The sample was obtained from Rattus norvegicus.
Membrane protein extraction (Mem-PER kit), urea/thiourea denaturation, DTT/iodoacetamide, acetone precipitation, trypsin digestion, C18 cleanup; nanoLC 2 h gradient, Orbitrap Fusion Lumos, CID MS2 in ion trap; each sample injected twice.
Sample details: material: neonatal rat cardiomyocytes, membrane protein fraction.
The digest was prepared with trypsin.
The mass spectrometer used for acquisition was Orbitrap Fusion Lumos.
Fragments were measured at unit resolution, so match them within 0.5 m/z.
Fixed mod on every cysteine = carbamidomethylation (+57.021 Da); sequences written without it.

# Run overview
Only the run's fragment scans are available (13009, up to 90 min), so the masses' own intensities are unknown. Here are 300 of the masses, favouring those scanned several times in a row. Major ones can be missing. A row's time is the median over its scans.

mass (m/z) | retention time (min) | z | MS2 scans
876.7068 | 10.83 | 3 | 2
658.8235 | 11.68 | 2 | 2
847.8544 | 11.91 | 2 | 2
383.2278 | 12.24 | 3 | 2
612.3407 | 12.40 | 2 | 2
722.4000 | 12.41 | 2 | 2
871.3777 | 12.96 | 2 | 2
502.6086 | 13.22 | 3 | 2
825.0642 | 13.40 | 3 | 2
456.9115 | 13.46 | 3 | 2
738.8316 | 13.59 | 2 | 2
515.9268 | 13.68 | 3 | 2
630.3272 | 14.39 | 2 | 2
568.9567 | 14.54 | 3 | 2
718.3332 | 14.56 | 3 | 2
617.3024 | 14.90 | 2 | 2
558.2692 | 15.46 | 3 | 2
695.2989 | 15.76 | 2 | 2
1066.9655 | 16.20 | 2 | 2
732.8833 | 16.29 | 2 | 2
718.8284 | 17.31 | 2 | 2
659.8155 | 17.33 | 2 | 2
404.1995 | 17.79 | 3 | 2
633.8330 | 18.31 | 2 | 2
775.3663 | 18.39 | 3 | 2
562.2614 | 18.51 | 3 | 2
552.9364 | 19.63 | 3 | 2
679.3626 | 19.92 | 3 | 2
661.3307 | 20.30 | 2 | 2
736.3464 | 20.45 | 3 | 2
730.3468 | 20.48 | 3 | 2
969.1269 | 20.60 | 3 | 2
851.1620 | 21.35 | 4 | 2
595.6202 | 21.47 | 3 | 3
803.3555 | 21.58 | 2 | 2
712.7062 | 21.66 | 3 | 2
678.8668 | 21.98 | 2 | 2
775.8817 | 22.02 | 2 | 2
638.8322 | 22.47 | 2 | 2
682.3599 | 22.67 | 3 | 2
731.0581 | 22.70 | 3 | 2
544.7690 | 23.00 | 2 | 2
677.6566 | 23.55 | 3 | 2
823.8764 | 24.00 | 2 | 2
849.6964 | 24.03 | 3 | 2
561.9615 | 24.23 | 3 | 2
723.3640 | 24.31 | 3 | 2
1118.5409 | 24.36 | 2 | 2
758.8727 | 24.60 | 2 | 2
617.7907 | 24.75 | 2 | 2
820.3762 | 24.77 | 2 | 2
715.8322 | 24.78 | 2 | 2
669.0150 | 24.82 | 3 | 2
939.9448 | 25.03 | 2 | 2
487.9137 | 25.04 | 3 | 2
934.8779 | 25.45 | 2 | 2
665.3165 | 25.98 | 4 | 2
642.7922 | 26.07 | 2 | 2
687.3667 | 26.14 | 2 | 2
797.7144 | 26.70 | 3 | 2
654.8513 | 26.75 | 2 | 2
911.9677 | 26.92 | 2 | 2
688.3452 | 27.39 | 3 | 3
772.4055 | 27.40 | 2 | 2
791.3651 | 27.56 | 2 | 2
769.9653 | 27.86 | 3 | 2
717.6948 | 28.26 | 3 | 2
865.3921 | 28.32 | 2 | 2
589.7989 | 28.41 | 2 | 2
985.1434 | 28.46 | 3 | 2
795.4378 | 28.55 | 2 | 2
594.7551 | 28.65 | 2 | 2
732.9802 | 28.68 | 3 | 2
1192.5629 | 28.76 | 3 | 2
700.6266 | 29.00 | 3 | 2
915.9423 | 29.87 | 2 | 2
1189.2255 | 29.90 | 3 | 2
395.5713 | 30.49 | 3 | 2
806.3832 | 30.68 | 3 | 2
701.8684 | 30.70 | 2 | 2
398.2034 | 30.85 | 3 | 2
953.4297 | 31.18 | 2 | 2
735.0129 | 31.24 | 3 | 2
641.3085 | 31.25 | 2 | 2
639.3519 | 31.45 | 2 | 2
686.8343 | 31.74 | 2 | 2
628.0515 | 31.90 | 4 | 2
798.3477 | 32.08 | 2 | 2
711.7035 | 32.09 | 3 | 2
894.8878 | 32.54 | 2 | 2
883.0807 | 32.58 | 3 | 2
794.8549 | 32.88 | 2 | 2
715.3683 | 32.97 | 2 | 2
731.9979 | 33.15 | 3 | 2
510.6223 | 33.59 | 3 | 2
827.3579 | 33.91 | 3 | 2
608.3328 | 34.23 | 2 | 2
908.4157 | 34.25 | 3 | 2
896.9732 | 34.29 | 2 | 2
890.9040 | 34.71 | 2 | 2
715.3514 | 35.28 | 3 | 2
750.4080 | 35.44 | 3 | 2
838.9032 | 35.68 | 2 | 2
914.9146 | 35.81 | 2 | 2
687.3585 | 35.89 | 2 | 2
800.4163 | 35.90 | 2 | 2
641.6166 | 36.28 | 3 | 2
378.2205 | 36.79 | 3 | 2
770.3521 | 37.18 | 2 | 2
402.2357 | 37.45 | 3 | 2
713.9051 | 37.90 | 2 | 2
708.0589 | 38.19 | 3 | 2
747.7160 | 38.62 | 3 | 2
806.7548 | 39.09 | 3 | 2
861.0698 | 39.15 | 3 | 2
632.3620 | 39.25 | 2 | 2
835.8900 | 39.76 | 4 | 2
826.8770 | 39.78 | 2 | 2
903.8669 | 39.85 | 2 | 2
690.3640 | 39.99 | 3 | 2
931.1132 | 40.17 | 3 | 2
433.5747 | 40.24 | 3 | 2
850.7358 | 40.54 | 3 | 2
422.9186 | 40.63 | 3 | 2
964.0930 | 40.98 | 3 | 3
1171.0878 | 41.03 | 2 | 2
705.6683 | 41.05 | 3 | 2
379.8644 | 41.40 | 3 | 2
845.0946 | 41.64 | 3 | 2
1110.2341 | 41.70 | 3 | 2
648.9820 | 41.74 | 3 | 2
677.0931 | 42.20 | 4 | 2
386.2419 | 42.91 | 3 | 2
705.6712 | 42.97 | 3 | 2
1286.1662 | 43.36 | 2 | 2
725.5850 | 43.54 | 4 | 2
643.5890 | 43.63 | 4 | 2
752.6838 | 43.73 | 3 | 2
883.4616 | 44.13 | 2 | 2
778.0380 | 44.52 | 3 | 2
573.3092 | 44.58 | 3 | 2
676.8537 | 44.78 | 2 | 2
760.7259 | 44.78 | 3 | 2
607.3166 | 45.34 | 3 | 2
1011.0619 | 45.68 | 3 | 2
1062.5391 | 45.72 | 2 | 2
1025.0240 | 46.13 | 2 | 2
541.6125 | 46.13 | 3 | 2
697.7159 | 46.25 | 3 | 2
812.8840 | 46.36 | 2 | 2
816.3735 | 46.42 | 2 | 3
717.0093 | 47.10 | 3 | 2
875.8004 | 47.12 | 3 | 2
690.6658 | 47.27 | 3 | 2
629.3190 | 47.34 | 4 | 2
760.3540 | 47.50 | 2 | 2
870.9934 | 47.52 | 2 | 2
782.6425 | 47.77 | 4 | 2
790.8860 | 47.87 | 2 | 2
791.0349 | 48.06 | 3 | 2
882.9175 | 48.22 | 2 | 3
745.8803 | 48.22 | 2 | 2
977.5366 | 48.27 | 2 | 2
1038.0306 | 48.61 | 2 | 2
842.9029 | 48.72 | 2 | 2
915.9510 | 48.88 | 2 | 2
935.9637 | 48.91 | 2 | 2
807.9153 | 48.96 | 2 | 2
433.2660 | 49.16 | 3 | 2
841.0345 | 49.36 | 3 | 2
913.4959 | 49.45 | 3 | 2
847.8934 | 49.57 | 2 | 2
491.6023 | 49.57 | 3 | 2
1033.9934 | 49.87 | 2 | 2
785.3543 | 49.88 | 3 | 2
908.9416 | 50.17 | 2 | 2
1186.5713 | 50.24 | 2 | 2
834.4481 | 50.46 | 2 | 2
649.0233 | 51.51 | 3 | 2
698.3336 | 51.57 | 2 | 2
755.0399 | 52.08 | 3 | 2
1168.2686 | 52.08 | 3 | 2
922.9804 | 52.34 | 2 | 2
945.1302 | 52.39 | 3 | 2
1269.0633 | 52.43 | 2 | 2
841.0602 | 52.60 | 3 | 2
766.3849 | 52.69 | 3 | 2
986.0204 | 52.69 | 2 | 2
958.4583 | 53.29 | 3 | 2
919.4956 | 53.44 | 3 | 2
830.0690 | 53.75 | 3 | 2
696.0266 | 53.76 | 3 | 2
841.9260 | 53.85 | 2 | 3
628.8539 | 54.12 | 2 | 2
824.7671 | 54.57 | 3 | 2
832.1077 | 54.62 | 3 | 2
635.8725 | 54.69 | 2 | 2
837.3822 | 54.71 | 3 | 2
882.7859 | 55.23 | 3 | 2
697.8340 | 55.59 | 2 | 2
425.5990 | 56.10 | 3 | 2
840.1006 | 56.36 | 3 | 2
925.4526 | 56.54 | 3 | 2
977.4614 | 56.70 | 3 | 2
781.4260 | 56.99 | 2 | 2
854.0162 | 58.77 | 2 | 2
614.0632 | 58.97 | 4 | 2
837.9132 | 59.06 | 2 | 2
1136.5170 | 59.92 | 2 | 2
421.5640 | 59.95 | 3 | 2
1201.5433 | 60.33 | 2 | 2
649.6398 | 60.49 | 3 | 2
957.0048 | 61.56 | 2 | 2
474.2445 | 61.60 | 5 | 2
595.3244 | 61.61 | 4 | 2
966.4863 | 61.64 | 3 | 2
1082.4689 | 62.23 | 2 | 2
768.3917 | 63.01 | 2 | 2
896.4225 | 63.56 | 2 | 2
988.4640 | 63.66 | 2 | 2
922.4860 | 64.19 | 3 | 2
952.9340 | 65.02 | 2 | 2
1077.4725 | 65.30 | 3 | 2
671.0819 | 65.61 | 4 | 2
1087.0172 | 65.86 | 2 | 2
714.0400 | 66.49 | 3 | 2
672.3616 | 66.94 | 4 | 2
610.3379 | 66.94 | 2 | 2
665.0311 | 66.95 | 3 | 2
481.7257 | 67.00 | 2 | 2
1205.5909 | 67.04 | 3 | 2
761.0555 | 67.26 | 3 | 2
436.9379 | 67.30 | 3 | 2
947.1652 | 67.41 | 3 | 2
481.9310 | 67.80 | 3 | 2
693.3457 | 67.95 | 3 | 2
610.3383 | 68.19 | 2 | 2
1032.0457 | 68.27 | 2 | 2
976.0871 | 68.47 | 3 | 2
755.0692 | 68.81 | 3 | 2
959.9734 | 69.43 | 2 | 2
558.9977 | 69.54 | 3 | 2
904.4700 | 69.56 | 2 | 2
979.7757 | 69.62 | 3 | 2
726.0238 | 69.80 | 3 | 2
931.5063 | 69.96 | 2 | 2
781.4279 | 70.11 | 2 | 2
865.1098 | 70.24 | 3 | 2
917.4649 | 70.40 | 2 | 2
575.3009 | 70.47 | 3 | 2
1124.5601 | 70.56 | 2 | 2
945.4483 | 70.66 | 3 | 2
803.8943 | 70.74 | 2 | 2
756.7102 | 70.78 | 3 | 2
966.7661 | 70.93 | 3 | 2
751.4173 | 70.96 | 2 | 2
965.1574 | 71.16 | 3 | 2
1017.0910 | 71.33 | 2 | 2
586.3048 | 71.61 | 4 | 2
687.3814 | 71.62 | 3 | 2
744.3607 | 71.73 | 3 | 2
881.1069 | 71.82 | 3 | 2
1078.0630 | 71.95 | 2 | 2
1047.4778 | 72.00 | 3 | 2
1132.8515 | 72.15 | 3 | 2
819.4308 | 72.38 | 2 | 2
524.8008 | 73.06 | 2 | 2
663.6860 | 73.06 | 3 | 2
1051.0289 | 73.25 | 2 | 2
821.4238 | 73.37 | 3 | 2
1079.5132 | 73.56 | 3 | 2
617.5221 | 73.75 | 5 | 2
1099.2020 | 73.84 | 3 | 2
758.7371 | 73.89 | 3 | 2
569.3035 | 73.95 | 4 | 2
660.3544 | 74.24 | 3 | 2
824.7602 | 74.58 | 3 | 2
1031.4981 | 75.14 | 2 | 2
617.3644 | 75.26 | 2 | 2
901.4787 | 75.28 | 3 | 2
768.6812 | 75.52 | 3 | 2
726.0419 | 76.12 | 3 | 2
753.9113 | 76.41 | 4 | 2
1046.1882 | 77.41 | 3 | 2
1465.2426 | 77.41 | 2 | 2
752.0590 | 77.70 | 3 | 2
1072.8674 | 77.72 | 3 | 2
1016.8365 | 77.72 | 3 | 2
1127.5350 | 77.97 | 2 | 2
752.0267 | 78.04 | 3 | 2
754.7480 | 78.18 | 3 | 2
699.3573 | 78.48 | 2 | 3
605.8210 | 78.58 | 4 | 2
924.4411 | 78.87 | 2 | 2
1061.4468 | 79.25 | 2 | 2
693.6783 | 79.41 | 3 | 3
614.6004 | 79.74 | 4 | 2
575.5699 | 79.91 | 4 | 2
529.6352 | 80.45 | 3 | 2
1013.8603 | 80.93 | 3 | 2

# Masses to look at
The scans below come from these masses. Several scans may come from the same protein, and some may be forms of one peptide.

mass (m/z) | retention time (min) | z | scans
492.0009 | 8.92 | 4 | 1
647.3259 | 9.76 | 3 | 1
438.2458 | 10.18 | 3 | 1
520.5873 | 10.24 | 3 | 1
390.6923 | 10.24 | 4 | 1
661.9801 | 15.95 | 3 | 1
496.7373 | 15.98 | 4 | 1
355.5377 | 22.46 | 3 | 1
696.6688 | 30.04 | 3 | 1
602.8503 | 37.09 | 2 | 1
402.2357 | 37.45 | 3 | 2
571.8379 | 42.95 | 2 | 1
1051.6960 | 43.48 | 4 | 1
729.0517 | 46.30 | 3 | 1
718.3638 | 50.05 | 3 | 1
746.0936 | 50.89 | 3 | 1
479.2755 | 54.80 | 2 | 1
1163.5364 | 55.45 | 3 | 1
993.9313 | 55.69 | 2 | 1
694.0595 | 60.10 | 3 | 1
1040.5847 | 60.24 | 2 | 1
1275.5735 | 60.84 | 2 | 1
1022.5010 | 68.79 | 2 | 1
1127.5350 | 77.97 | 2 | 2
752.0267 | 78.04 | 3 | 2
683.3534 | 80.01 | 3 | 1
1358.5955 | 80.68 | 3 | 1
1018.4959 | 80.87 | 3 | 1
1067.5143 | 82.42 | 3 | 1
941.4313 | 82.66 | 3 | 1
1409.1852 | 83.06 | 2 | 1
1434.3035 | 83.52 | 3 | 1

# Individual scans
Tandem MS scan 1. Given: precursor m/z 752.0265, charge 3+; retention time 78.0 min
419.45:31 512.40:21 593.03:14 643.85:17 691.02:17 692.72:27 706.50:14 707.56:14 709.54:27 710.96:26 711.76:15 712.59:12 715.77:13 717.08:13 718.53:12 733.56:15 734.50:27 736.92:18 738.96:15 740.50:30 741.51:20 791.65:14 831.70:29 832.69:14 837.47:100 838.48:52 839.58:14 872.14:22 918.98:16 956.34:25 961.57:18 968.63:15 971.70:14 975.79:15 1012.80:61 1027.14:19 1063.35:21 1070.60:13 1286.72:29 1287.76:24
Peak labels:
740.50: y6
837.47: y7 +P
419.45: y7^2+
968.63: y8 +M
593.03: y10^2+ +TD
872.14: y15^2+
512.40: b5
971.70: b9
1070.60: b10 +V
1286.72: b12 +TD
643.85: b12^2+
709.54: b13^2+ +M
838.48: y7 isotope
1287.76: b12 isotope
Candidate: AVEIVAQEMVTDMPSTFEEK
Assignment confidence: 0.90
Other possibilities: none
Protein: Sterol carrier protein 2 (Scp2, P11915)

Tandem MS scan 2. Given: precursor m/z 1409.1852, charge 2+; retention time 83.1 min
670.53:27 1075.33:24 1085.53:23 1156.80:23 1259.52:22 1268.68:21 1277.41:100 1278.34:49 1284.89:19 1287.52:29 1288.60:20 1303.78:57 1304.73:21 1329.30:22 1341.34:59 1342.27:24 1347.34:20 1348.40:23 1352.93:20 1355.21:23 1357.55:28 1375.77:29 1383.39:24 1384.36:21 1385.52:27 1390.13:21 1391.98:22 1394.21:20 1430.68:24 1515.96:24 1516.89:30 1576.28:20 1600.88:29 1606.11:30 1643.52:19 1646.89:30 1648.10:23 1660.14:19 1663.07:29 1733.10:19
Peak labels:
670.53: y6
1085.53: y10
1156.80: y11 +A
1303.78: y12 +F
1515.96: y14 +VL
1646.89: y15 +M
1277.41: y24^2+
1733.10: b16
1304.73: y12 isotope
Candidate: YTPCGAGSYTIMVLFADQATPTSPIR
Assignment confidence: 0.90
Other possibilities: none
Protein: Filamin A (Flna, A0A8I5ZV49)

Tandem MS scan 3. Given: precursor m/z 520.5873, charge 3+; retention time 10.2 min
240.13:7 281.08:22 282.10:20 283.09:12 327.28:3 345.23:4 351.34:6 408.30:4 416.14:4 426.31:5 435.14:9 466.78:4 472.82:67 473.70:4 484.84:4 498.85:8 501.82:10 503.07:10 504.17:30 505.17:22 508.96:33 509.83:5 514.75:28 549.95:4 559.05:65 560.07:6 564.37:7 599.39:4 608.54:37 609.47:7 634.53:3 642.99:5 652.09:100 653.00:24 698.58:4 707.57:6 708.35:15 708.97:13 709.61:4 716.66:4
Peak labels:
564.37: y5
559.05: y10^2+
608.54: y11^2+ +V
652.09: y12^2+ +S
435.14: y12^3+
708.35: y13^2+ +L
501.82: y14^3+ +S
345.23: b4
498.85: b10^2+
707.57: b14^2+
240.13: b3-H2O
426.31: b5-H2O
472.82: y8^2+ or y13^3+
514.75: precursor-H2O^3+
Candidate: GSLSVGDKDHACSVK
Assignment confidence: 0.99
Other possibilities: none
Protein: Prostacyclin synthase (Ptgis, Q62969)

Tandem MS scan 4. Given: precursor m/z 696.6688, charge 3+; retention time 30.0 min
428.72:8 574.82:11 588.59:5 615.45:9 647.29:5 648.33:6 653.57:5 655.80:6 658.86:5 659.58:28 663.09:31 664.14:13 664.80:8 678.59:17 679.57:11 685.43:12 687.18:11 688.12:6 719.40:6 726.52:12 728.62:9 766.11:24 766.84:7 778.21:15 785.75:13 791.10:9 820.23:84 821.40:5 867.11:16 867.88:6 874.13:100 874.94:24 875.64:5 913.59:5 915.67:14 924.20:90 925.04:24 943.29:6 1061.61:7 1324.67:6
Peak labels:
719.40: y6
428.72: y7^2+ +H
913.59: y8 +G
1324.67: y12
663.09: y12^2+
728.62: y13^2+ +M
785.75: y14^2+ +N
867.11: y15^2+ +Y
924.20: y16^2+ +N
588.59: b10^2+
685.43: b12^2+ +GH
943.29: b16^2+
615.45: b5-H2O
Candidate: LKNYNMPWGAGHNQCLGK
Assignment confidence: 0.99
Other possibilities: none
Protein: Prostacyclin synthase (Ptgis, Q62969)

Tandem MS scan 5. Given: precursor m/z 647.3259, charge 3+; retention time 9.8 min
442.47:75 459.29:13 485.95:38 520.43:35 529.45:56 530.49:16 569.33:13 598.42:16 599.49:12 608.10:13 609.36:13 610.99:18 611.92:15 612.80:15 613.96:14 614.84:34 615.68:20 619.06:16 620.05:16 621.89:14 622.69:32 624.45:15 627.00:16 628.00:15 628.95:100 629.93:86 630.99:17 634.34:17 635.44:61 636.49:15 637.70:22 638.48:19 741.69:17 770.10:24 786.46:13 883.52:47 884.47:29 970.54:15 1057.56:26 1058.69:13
Peak labels:
459.29: y5
786.46: y9
883.52: y10 +P
442.47: y10^2+
621.89: y15^2+
1057.56: b12
529.45: b12^2+
741.69: b17^2+
770.10: b18^2+ +G
520.43: b12-H2O^2+
485.95: y11^2+ or b11^2+
970.54: y11 or b11
884.47: y10 isotope
1058.69: b12 isotope
Candidate: AQGRGEVGSGASPGAQAGPSAK
Assignment confidence: 0.90
Other possibilities: none
Protein: Ubiquitin carboxyl-terminal hydrolase 19 (Usp19, Q6J1Y9)

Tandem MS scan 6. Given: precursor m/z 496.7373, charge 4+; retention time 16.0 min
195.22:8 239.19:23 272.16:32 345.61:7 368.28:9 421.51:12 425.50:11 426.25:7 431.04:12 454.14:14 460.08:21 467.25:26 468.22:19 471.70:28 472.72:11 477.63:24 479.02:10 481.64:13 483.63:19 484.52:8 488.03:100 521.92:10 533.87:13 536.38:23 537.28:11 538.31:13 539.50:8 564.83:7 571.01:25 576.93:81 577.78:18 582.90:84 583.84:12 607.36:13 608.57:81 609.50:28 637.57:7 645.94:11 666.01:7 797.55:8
Peak labels:
536.38: y4
607.36: y5 +A
666.01: y11^2+
582.90: y15^3+
239.19: b2 +TH
645.94: b11^2+
368.28: b3 or y9^3+
537.28: y4 isotope
Candidate: THESQALDRDHSADVFR
Assignment confidence: 0.99
Other possibilities: none
Protein: Prostacyclin synthase (Ptgis, Q62969)

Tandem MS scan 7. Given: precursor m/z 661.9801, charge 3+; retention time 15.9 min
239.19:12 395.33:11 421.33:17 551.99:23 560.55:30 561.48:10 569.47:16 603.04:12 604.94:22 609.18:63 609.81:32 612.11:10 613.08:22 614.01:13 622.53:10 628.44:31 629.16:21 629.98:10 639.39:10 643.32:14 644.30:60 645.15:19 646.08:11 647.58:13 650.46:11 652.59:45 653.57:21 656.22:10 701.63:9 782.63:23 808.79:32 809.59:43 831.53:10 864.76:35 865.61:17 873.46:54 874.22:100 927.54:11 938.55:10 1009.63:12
Peak labels:
421.33: y3 +VFR
831.53: y7
551.99: y9^2+ +RD
609.18: y10^2+ +D
701.63: y12^2+ +AL
808.79: y14^2+ +SQ
873.46: y15^2+ +E
628.44: y16^3+ +H
239.19: b2 +TH
782.63: b14^2+
656.22: precursor-H2O^3+
Candidate: THESQALDRDHSADVFR
Assignment confidence: 0.99
Other possibilities: none
Protein: Prostacyclin synthase (Ptgis, Q62969)

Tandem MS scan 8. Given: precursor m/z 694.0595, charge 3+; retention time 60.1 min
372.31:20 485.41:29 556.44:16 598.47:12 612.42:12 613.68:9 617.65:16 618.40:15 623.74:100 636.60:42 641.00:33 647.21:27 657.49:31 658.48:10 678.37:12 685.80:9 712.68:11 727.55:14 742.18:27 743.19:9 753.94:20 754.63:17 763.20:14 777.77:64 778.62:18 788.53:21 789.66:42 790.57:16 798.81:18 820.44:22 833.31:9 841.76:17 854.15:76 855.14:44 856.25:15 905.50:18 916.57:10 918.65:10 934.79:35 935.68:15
Peak labels:
372.31: y3 +PQK
485.41: y4 +L
556.44: y5 +A
657.49: y6 +T
788.53: y7 +M
916.57: y8 +Q
613.68: y11^2+ +PVL
742.18: y13^2+ +EK
777.77: y14^2+ +A
841.76: y15^2+ +Q
934.79: y16^2+ +W
623.74: y16^3+
598.47: b5
727.55: b6 +E
647.21: b11^2+
712.68: b12^2+ +M
763.20: b13^2+ +T
798.81: b14^2+ +A
753.94: b13-H2O^2+
789.66: b14-H2O^2+
658.48: y6 isotope
Candidate: IVWQAEKPVLQMTALPQK
Assignment confidence: 0.99
Other possibilities: none
Protein: Prostacyclin synthase (Ptgis, Q62969)

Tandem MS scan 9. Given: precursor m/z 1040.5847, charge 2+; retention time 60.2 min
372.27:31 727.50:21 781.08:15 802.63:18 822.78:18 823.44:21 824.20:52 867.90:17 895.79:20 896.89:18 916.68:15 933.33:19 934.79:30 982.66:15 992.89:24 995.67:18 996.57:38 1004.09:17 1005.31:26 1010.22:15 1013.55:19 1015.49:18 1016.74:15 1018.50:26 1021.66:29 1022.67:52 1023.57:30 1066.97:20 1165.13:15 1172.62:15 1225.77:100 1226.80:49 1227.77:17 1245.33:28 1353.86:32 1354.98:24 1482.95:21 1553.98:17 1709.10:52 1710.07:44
Same neutral mass as scan 8, at another charge and at about the same time. The peaks in common include that scan's b6, y3, y8 and y16^2+.
Peak labels:
372.27: y3 +PQK
916.68: y8
1225.77: y11 +PVL
1353.86: y12 +K
1482.95: y13 +E
1553.98: y14 +A
934.79: y16^2+ +WQ
727.50: b6
1709.10: b15
1226.80: y11 isotope
1354.98: y12 isotope
1710.07: b15 isotope
Candidate: IVWQAEKPVLQMTALPQK
Assignment confidence: 0.90
Other possibilities: none
Protein: Prostacyclin synthase (Ptgis, Q62969)

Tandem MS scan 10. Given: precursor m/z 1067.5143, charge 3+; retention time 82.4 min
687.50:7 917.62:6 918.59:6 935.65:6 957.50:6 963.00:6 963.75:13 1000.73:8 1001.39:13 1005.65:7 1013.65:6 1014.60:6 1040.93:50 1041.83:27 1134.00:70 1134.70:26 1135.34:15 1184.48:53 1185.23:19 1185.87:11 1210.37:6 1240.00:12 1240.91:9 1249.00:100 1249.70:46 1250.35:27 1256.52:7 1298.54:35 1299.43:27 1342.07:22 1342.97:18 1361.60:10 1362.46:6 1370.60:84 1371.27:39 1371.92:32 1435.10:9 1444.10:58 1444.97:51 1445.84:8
Peak labels:
1040.93: y18^2+
1134.00: y19^2+ +W
1184.48: y20^2+ +T
1249.00: y21^2+ +E
1298.54: y22^2+ +V
1342.07: y23^2+ +S
1370.60: y24^2+ +G
1444.10: y25^2+ +F
963.00: y25^3+
1000.73: y26^3+ +L
935.65: b9
1210.37: b22^2+
687.50: b7-H2O
917.62: b9-H2O
1361.60: y24-NH3^2+ or y24-H2O^2+
Candidate: NSLFGSVETWPWQVLSTGGKEDVSYEER
Assignment confidence: 0.90
Other possibilities: none
Protein: Heme-binding protein 1 (Hebp1, A0A9K3Y6Z3)

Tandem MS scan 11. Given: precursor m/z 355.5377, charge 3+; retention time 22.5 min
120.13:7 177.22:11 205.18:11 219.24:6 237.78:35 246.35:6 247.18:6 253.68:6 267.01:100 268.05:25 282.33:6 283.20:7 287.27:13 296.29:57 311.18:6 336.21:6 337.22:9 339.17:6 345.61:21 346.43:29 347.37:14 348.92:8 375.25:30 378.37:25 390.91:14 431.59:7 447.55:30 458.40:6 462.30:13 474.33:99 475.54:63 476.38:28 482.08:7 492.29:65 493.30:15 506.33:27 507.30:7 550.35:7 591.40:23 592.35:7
Peak labels:
246.35: y2 +VK
375.25: y3 +E
474.33: y4 +V
237.78: y4^2+
492.29: b4
591.40: b5 +V
296.29: b5^2+
345.61: b6^2+ +V
287.27: y5^2+ or b5-H2O^2+
120.13: imm. F
493.30: b4 isotope
592.35: b5 isotope
Candidate: KSEFVVEVK
Assignment confidence: 0.99
Other possibilities: none
Protein: Cell surface glycoprotein MUC18 (Mcam, Q9EPF2)

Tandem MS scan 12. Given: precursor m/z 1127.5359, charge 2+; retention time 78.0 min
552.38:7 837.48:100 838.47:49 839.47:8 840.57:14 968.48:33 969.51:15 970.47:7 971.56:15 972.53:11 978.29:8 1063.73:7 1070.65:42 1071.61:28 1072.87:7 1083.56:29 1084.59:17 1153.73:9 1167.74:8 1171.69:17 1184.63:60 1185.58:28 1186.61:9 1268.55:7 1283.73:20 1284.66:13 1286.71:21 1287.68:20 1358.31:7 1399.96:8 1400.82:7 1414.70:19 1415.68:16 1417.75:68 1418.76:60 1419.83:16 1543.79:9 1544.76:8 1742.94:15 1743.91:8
Same neutral mass as scan 1, at another charge and at about the same time. Recurring here: scan 1's b9, b10, b12, y7 and y8.
Peak labels:
552.38: y4
837.48: y7 +PST
968.48: y8 +M
1083.56: y9 +D
1184.63: y10 +T
1283.73: y11 +V
1414.70: y12 +M
1543.79: y13 +E
1742.94: y15 +AQ
978.29: y17^2+ +IV
840.57: b8
971.56: b9 +M
1070.65: b10 +V
1171.69: b11 +T
1286.71: b12 +D
1417.75: b13 +M
1153.73: b11-H2O
1268.55: b12-H2O
838.47: y7 isotope
969.51: y8 isotope
972.53: b9 isotope
1071.61: b10 isotope
1084.59: y9 isotope
1185.58: y10 isotope
1284.66: y11 isotope
1287.68: b12 isotope
1415.68: y12 isotope
1418.76: b13 isotope
1544.76: y13 isotope
1743.91: y15 isotope
Candidate: AVEIVAQEMVTDMPSTFEEK
Assignment confidence: 0.99
Other possibilities: none
Protein: Sterol carrier protein 2 (Scp2, P11915)

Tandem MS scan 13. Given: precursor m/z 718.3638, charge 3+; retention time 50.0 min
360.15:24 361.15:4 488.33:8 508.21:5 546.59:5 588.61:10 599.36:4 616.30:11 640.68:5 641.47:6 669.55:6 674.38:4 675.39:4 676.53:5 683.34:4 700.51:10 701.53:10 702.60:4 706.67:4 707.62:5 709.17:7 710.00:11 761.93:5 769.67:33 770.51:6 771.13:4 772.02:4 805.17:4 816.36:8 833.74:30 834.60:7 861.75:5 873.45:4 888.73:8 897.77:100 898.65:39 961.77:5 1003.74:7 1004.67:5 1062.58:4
Peak labels:
360.15: y3 +PDE
488.33: y4 +Q
616.30: y5 +Q
816.36: y7 +TV
873.45: y8 +G
674.38: b6
769.67: b14^2+
833.74: b15^2+ +Q
897.77: b16^2+ +Q
1003.74: b18^2+ +PD
888.73: b16-H2O^2+
361.15: y3 isotope
Candidate: KFLDGIYVSEKGTVQQPDE
Assignment confidence: 0.90
Other possibilities: none
Protein: Large ribosomal subunit protein uL6 (Rpl9, P17077)

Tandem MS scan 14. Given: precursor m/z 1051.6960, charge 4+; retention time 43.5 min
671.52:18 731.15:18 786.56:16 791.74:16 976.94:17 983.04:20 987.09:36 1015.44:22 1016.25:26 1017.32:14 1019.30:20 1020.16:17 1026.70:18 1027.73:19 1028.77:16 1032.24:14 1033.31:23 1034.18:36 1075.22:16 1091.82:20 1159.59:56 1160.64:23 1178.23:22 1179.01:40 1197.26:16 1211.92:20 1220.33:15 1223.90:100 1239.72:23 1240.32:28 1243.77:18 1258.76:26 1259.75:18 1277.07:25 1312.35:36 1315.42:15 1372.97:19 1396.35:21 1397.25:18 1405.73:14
Peak labels:
671.52: y6
786.56: y7 +D
1159.59: y10 +DEE
1258.76: y11 +V
1243.77: y22^2+
1372.97: y24^2+ +EE
1239.72: y32^3+
1315.42: y34^3+ +VQ
731.15: b12^2+
1075.22: b18^2+
1197.26: b20^2+ +ED
1312.35: b22^2+ +DD
983.04: b25^3+ +VSH
1160.64: y10 isotope
1259.75: y11 isotope
Candidate: MEVQGEEEKREDEEGEEDEDDDVSHVDEEDVLGVQR
Assignment confidence: 0.90
Other possibilities: none
Protein: Peroxisomal membrane protein PEX14 (Pex14, Q642G4)

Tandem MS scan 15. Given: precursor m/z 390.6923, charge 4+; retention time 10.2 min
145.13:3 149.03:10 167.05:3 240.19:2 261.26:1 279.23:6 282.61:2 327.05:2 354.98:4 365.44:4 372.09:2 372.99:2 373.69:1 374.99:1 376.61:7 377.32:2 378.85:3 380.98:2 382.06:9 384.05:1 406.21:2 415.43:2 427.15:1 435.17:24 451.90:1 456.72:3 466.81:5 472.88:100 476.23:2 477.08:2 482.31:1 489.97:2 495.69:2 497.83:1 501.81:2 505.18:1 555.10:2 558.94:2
Peak labels:
472.88: y8^2+
558.94: y10^2+ +GD
435.17: y12^3+ +SV
145.13: b2 +GS
476.23: y4-NH3
240.19: b3-H2O
Candidate: GSLSVGDKDHACSVK
Assignment confidence: 0.99
Other possibilities: none
Protein: Prostacyclin synthase (Ptgis, Q62969)

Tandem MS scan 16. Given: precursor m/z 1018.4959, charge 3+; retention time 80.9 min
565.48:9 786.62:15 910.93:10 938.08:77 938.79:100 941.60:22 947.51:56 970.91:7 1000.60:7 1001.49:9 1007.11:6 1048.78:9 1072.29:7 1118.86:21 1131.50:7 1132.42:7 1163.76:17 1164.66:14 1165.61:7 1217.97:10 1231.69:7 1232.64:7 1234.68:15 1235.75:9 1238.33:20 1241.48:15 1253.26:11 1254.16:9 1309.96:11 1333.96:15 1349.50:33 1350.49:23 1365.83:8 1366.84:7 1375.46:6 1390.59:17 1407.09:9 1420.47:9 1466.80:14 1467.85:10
Peak labels:
1048.78: y10
1163.76: y11 +D
1234.68: y12 +A
1365.83: y13 +M
1466.80: y14 +T
1349.50: y25^2+
970.91: y27^3+ +VL
1217.97: b23^2+
1253.26: b24^2+ +A
1309.96: b25^2+ +L
1375.46: b26^2+ +M
1164.66: y11 isotope
1235.75: y12 isotope
1366.84: y13 isotope
1467.85: y14 isotope
Candidate: GSVLPDSDKKADCTITMADSDLLALMTGK
Assignment confidence: 0.90
Other possibilities: none
Protein: Sterol carrier protein 2 (Scp2, P11915)

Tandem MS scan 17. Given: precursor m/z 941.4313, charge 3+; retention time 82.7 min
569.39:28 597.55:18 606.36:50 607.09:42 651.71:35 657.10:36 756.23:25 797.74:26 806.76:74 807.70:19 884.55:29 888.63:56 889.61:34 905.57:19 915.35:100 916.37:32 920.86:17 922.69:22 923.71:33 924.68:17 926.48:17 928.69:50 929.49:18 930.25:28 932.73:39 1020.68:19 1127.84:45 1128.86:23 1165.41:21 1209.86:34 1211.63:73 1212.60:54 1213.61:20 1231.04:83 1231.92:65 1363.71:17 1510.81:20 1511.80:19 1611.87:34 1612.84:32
Peak labels:
569.39: y4
884.55: y7 +TDV
1211.63: y10 +PTE
606.36: y10^2+
657.10: y11^2+ +T
1363.71: b11
1510.81: b12 +F
756.23: b12^2+
1611.87: b13 +T
806.76: b13^2+
905.57: b15^2+ +PT
1020.68: b17^2+ +ET
1127.84: b19^2+ +DV
797.74: b13-H2O^2+
1212.60: y10 isotope
1511.80: b12 isotope
1612.84: b13 isotope
Candidate: DWSFYILAHTEFTPTETDVYACR
Assignment confidence: 0.90
Other possibilities: none
Protein: Beta-2-microglobulin (B2m, P07151)

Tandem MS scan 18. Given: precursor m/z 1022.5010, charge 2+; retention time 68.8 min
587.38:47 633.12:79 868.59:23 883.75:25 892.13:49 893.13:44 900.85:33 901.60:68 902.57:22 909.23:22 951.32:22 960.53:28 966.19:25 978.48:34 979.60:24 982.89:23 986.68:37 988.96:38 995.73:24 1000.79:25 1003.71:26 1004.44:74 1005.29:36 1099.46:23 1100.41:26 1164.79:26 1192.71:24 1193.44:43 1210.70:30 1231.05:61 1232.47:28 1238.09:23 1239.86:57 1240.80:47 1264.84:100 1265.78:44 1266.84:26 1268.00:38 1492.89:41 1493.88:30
Peak labels:
909.23: y16^2+
966.19: y17^2+ +N
Candidate: LNMEAINYMAADGDFKIK
Assignment confidence: 0.60
Other possibilities: none
Protein: Galectin-1 (Lgals1, P11762), if the peptide is right

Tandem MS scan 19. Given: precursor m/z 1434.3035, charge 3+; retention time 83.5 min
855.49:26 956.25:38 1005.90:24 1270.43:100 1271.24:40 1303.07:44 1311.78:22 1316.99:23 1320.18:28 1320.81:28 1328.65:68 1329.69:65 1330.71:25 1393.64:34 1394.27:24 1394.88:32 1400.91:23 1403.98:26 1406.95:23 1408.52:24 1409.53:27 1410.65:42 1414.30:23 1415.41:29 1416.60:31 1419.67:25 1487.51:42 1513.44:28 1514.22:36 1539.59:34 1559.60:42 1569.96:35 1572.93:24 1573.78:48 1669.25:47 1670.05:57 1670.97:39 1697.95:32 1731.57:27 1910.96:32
Peak labels:
855.49: y7
1328.65: y11
1569.96: y13 +QI
1697.95: y14 +Q
1910.96: y16 +NV
1005.90: y17^2+ +V
1320.18: y23^2+
1393.64: y24^2+ +F
1303.07: b24^2+
1487.51: b27^2+ +QQI
1410.65: b13-H2O
956.25: y16^2+ or b9
Candidate: AVYDYSAADEDEVSFQDGDTIVNVQQIDDGWMYGTVER
Assignment confidence: 0.90
Other possibilities: none
Protein: LIM and SH3 domain protein 1 (Lasp1, Q99MZ8)

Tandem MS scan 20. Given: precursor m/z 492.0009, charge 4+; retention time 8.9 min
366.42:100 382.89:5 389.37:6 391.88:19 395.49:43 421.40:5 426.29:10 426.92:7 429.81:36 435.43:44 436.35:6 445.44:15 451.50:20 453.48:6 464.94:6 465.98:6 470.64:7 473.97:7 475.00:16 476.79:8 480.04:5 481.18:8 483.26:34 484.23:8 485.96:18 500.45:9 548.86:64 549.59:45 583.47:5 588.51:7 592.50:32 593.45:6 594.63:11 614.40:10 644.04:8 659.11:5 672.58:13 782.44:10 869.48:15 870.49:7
Peak labels:
464.94: y8^2+
500.45: y9^2+ +A
548.86: y10^2+ +P
366.42: y10^3+
592.50: y11^2+ +S
395.49: y11^3+
451.50: y13^3+ +PA
594.63: y17^3+
614.40: b6
782.44: b8 +PA
391.88: b8^2+
869.48: b9 +S
435.43: b9^2+
426.29: b9-H2O^2+
475.00: b10-H2O^2+
870.49: b9 isotope
Candidate: SPTKAEPASPAEAPQGDRR
Assignment confidence: 0.90
Other possibilities: none
Protein: Myb-binding protein 1A (Mybbp1a, O35821)

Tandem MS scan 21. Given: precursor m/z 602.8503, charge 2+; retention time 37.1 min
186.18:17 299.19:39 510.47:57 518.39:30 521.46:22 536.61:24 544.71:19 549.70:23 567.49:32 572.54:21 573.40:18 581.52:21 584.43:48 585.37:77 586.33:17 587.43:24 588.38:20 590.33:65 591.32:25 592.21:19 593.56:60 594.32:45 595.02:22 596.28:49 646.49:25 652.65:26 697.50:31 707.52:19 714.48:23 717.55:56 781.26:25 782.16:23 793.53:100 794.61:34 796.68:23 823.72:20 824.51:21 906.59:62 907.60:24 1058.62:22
Peak labels:
518.39: y4
646.49: y5 +K
793.53: y6 +F
906.59: y7 +I
510.47: y8^2+ +L
567.49: y9^2+ +N
186.18: b2 +AN
299.19: b3 +L
1058.62: b9
794.61: y6 isotope
907.60: y7 isotope
Candidate: ANLIFKEIEK
Assignment confidence: 0.99
Other possibilities: none
Protein: Sterol carrier protein 2 (Scp2, P11915)

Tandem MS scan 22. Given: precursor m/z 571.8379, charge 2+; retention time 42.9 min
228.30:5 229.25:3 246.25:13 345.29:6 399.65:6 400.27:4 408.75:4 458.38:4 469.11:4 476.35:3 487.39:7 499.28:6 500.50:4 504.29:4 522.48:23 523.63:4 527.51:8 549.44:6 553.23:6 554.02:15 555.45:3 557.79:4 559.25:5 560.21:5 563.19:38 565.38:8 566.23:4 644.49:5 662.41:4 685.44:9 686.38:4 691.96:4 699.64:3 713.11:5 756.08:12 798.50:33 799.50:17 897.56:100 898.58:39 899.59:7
Peak labels:
246.25: y2 +KV
345.29: y3 +V
458.38: y4 +L
644.49: y5 +W
400.27: b3 +RNE
499.28: b4 +V
685.44: b5 +W
798.50: b6 +L
897.56: b7 +V
228.30: y2-H2O
563.19: precursor-H2O^2+
686.38: b5 isotope
799.50: b6 isotope
898.58: b7 isotope
Candidate: RNEVWLVKV
Assignment confidence: 0.99
Other possibilities: none
Protein: Heme-binding protein 1 (Hebp1, A0A9K3Y6Z3)

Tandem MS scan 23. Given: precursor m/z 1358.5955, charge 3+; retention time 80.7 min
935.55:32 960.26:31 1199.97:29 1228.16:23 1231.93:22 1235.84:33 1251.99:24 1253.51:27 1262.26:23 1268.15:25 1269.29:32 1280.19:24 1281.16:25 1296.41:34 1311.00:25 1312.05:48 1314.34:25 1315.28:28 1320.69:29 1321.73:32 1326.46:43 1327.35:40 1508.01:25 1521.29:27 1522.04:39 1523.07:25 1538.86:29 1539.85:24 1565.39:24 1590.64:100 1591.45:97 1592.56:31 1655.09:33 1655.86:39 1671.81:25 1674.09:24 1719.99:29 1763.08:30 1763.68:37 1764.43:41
Peak labels:
960.26: y17^2+
1311.00: y23^2+
1590.64: y28^2+
1655.09: y29^2+ +E
1763.08: y31^2+ +SE
Candidate: YSWLSEEPLNYASWQDGEPQHTGGCAYVDVDGTWR
Assignment confidence: 0.60
Other possibilities: none
Protein: C-type mannose receptor 2 (Mrc2, Q4TU93), if the peptide is right

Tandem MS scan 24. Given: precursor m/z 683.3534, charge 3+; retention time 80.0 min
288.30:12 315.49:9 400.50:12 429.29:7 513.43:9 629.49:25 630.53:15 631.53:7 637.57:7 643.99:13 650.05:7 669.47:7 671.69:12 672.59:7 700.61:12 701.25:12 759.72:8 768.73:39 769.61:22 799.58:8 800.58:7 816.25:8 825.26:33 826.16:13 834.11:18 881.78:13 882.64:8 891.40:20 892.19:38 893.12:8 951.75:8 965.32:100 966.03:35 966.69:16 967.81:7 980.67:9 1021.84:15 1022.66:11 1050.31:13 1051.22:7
Peak labels:
637.57: y5
980.67: y8 +TEL
768.73: y13^2+
825.26: y14^2+ +L
881.78: y15^2+ +L
400.50: b5
513.43: b6 +L
650.05: b13^2+
951.75: b18^2+
759.72: y13-H2O^2+
816.25: y14-H2O^2+
892.19: b17-H2O^2+
Candidate: GGGDLLSIHSMTELEFITK
Assignment confidence: 0.90
Other possibilities: none
Protein: C-type mannose receptor 2 (Mrc2, Q4TU93)

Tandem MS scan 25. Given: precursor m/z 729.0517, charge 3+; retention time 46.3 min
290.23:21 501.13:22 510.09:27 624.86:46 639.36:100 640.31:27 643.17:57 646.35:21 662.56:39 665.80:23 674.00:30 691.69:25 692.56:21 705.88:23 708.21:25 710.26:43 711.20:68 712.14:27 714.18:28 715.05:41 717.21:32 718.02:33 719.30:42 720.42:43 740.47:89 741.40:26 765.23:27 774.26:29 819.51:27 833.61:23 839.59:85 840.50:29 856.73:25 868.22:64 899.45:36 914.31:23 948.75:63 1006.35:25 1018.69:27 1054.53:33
Peak labels:
290.23: y2 +DR
639.36: y5 +PHD
740.47: y6 +T
1054.53: y9 +SQV
868.22: y17^2+
624.86: y18^3+ +H
691.69: y20^3+ +SL
662.56: b7
1018.69: b11
510.09: b11^2+
674.00: b14^2+ +LSQ
774.26: b16^2+ +VT
948.75: b19^2+ +PHD
1006.35: b20^2+ +D
501.13: b11-H2O^2+
765.23: b16-H2O^2+
839.59: y7 or y16^2+
640.31: y5 isotope
741.40: y6 isotope
Candidate: LSLHGPGATLALSQVTPHDDR
Assignment confidence: 0.90
Other possibilities: none
Protein: Cell surface glycoprotein MUC18 (Mcam, Q9EPF2)

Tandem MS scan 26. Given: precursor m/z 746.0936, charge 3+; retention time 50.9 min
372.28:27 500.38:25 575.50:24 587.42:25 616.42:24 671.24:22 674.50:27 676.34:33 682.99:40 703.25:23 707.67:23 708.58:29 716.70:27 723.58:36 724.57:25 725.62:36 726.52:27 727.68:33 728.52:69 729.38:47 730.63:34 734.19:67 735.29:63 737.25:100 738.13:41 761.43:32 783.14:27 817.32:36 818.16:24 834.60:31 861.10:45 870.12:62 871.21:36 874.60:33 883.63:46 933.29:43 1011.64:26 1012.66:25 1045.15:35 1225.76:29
Against scan 9, this peptide measures about 156.10 Da heavier. The peaks in common include scan 9's y3 and y11. Shifted by that mass: scan 9's b6 to 883.63 (b7 here).
Peak labels:
372.28: y3 +PQK
1225.76: y11
883.63: b7
1011.64: b8 +K
933.29: b16^2+
Candidate: RIVWQAEKPVLQMTALPQK
Assignment confidence: 0.90
Other possibilities: none
Protein: Prostacyclin synthase (Ptgis, Q62969)

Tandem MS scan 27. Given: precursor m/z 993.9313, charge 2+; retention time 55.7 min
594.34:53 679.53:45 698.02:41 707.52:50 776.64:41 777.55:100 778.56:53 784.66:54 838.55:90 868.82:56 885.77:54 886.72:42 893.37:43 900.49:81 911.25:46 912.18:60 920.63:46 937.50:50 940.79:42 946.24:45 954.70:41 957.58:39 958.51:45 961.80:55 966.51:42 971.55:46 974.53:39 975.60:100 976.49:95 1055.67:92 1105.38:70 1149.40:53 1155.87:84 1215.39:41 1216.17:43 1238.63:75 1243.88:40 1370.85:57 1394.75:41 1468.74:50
Peak labels:
594.34: y5
707.52: y6 +L
838.55: y7 +M
937.50: y8 +V
1238.63: y11 +GDE
1468.74: y13 +TE
Candidate: SGTSWTEGDEVMLTCSAR
Assignment confidence: 0.90
Other possibilities: none
Protein: Basal cell adhesion molecule (Bcam, Q9ESS6)

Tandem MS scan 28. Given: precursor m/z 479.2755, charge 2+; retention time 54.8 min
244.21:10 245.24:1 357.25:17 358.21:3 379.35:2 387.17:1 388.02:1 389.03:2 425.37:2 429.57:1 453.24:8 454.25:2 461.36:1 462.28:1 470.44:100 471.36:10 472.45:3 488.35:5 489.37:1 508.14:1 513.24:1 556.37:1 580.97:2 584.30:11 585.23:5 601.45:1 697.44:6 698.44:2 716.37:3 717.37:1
Peak labels:
244.21: y2 +PK
488.35: y4 +ML
716.37: y6 +DL
453.24: b4-NH3
584.30: b5-NH3
697.44: b6-NH3
357.25: b3 or y3
470.44: precursor-H2O^2+
454.25: b4-NH3 isotope
489.37: y4 isotope
585.23: b5-NH3 isotope
717.37: y6 isotope
Candidate: QLDLMLPK
Assignment confidence: 0.99
Other possibilities: none
Protein: Prostacyclin synthase (Ptgis, Q62969)

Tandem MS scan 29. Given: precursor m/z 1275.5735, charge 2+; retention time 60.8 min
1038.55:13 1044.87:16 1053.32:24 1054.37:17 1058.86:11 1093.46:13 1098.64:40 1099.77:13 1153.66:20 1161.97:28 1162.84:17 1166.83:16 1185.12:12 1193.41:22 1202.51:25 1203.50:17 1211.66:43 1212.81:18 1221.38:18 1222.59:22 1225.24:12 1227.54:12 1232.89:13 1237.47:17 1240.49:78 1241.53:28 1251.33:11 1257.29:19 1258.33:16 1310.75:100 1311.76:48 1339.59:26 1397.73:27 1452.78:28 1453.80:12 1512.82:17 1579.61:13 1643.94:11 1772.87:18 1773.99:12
Peak labels:
1038.55: y8
1240.49: y10 +SD
1339.59: y11 +V
1452.78: y12 +L
1098.64: b11
1211.66: b12 +L
1310.75: b13 +V
1397.73: b14 +S
1512.82: b15 +D
1643.94: b16 +M
1772.87: b17 +E
1099.77: b11 isotope
1212.81: b12 isotope
1241.53: y10 isotope
1311.76: b13 isotope
1453.80: y12 isotope
1773.99: b17 isotope
Candidate: SGPAEATEKNILVSDMEMNEQQE
Assignment confidence: 0.90
Other possibilities: none
Protein: C-type mannose receptor 2 (Mrc2, Q4TU93)

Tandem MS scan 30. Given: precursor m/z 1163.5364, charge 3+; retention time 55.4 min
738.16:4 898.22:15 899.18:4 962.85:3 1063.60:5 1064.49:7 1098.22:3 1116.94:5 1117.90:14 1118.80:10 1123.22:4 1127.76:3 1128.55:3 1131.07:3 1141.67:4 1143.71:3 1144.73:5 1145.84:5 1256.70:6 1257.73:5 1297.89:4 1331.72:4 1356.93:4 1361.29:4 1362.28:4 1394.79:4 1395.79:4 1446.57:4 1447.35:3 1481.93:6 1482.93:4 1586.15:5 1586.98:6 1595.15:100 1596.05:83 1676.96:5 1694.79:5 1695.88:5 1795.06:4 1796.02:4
Peak labels:
1143.71: y10
1256.70: y11 +I
1795.06: y16
898.22: y16^2+
1361.29: y25^2+
1446.57: y27^2+ +GI
1481.93: y28^2+ +A
1595.15: y30^2+ +PE
1117.90: y31^3+ +Y
1694.79: b16
1257.73: y11 isotope
1695.88: b16 isotope
1796.02: y16 isotope
Candidate: HYPEAGIQYSSSTTGDGRPLDIEFSGSCSLEK
Assignment confidence: 0.90
Other possibilities: none
Protein: NADH dehydrogenase [ubiquinone] 1 alpha subcomplex subunit 10, mitochondrial (Ndufa10, Q561S0)

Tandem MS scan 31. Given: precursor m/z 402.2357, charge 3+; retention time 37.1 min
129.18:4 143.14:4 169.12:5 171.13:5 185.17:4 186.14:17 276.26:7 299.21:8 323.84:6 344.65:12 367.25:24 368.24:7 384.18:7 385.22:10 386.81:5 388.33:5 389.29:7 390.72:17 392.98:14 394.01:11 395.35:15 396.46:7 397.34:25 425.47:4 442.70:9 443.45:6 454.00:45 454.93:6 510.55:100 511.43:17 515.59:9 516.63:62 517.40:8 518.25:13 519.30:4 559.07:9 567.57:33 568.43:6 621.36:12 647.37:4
Same neutral mass as scan 21, in a different charge state and at about the same time. Shared peaks include scan 21's b2, b3, y4, y8^2+ and y9^2+.
Peak labels:
276.26: y2 +EK
389.29: y3 +I
518.25: y4 +E
323.84: y5^2+ +K
397.34: y6^2+ +F
454.00: y7^2+ +I
510.55: y8^2+ +L
567.57: y9^2+ +N
186.14: b2 +AN
299.21: b3 +L
344.65: b6^2+ +IFK
129.18: y1-H2O
388.33: y6-H2O^2+
169.12: b2-NH3
395.35: b4-NH3
519.30: y4 isotope
Candidate: ANLIFKEIEK
Assignment confidence: 0.99
Other possibilities: none
Protein: Sterol carrier protein 2 (Scp2, P11915)

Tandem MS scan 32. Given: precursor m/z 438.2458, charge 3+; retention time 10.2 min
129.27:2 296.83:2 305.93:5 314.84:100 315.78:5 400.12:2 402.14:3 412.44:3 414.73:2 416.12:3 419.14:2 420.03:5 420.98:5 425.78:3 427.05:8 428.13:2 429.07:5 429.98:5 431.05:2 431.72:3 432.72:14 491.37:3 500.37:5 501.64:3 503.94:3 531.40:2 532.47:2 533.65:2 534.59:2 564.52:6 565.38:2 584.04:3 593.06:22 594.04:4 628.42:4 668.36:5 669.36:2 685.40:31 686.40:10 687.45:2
Peak labels:
531.40: y4
628.42: y5 +P
314.84: y5^2+
564.52: y10^2+
593.06: y11^2+ +G
685.40: b7
432.72: precursor-H2O^3+
686.40: b7 isotope
Candidate: KGPSISDPERVK
Assignment confidence: 0.99
Other possibilities: none
Protein: PVR cell adhesion molecule (Pvr, A6J8V8)

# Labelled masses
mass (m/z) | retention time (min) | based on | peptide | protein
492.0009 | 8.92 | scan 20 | SPTKAEPASPAEAPQGDRR | Mybbp1a
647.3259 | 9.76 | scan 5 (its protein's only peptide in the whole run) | AQGRGEVGSGASPGAQAGPSAK | Usp19 (rests on one peptide)
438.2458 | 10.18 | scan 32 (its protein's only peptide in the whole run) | KGPSISDPERVK | Pvr (rests on one peptide)
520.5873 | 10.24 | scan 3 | GSLSVGDKDHACSVK | Ptgis
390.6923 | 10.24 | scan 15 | GSLSVGDKDHACSVK | Ptgis
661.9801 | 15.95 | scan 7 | THESQALDRDHSADVFR | Ptgis
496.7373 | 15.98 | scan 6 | THESQALDRDHSADVFR | Ptgis
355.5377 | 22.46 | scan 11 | KSEFVVEVK | Mcam
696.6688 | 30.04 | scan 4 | LKNYNMPWGAGHNQCLGK | Ptgis
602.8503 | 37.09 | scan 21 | ANLIFKEIEK | Scp2
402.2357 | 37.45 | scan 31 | ANLIFKEIEK | Scp2
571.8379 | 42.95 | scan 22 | RNEVWLVKV | Hebp1
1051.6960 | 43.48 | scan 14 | MEVQGEEEKREDEEGEEDEDDDVSHVDEEDVLGVQR | Pex14
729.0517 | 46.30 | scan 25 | LSLHGPGATLALSQVTPHDDR | Mcam
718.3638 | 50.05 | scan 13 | KFLDGIYVSEKGTVQQPDE | Rpl9
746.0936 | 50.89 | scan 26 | RIVWQAEKPVLQMTALPQK | Ptgis
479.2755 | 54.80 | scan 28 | QLDLMLPK | Ptgis
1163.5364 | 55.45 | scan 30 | HYPEAGIQYSSSTTGDGRPLDIEFSGSCSLEK | Ndufa10
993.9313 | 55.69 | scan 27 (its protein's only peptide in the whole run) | SGTSWTEGDEVMLTCSAR | Bcam (rests on one peptide)
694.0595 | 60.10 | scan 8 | IVWQAEKPVLQMTALPQK | Ptgis
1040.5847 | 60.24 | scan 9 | IVWQAEKPVLQMTALPQK | Ptgis
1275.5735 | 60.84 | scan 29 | SGPAEATEKNILVSDMEMNEQQE | Mrc2
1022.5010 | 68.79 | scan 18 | LNMEAINYMAADGDFKIK (uncertain) | Lgals1, if the peptide is right
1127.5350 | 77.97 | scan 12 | AVEIVAQEMVTDMPSTFEEK | Scp2
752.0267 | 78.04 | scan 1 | AVEIVAQEMVTDMPSTFEEK | Scp2
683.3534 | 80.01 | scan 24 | GGGDLLSIHSMTELEFITK | Mrc2
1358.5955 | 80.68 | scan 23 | YSWLSEEPLNYASWQDGEPQHTGGCAYVDVDGTWR (uncertain) | Mrc2, if the peptide is right
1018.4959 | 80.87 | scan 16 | GSVLPDSDKKADCTITMADSDLLALMTGK | Scp2
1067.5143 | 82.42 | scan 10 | NSLFGSVETWPWQVLSTGGKEDVSYEER | Hebp1
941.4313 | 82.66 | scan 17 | DWSFYILAHTEFTPTETDVYACR | B2m
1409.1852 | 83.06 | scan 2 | YTPCGAGSYTIMVLFADQATPTSPIR | Flna
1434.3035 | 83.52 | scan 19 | AVYDYSAADEDEVSFQDGDTIVNVQQIDDGWMYGTVER | Lasp1

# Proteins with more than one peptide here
- Scans 1, 12, 16, 21 and 31: 3 peptides of Sterol carrier protein 2 (Scp2, P11915). These scans cover residues 251-270, 433-442 and 483-511 of its 547 residues.
- Scans 3, 4, 6, 7, 8, 9, 15, 26 and 28: 6 peptides of Prostacyclin synthase (Ptgis, Q62969). These scans cover residues 190-206, 210-217, 221-235, 316-334 and 428-445 of its 501 residues.
- Scans 10 and 22: 2 peptides of Heme-binding protein 1 (Hebp1, A0A9K3Y6Z3). These scans cover residues 7-34 and 182-190 of its 190 residues.
- Scans 11 and 25: 2 peptides of Cell surface glycoprotein MUC18 (Mcam, Q9EPF2). These scans cover residues 94-114 and 607-615 of its 648 residues.
- Scans 24 and 29: 2 peptides of C-type mannose receptor 2 (Mrc2, Q4TU93). These scans cover residues 412-430 and 1458-1480 of its 1480 residues. Scan 23 may belong here too.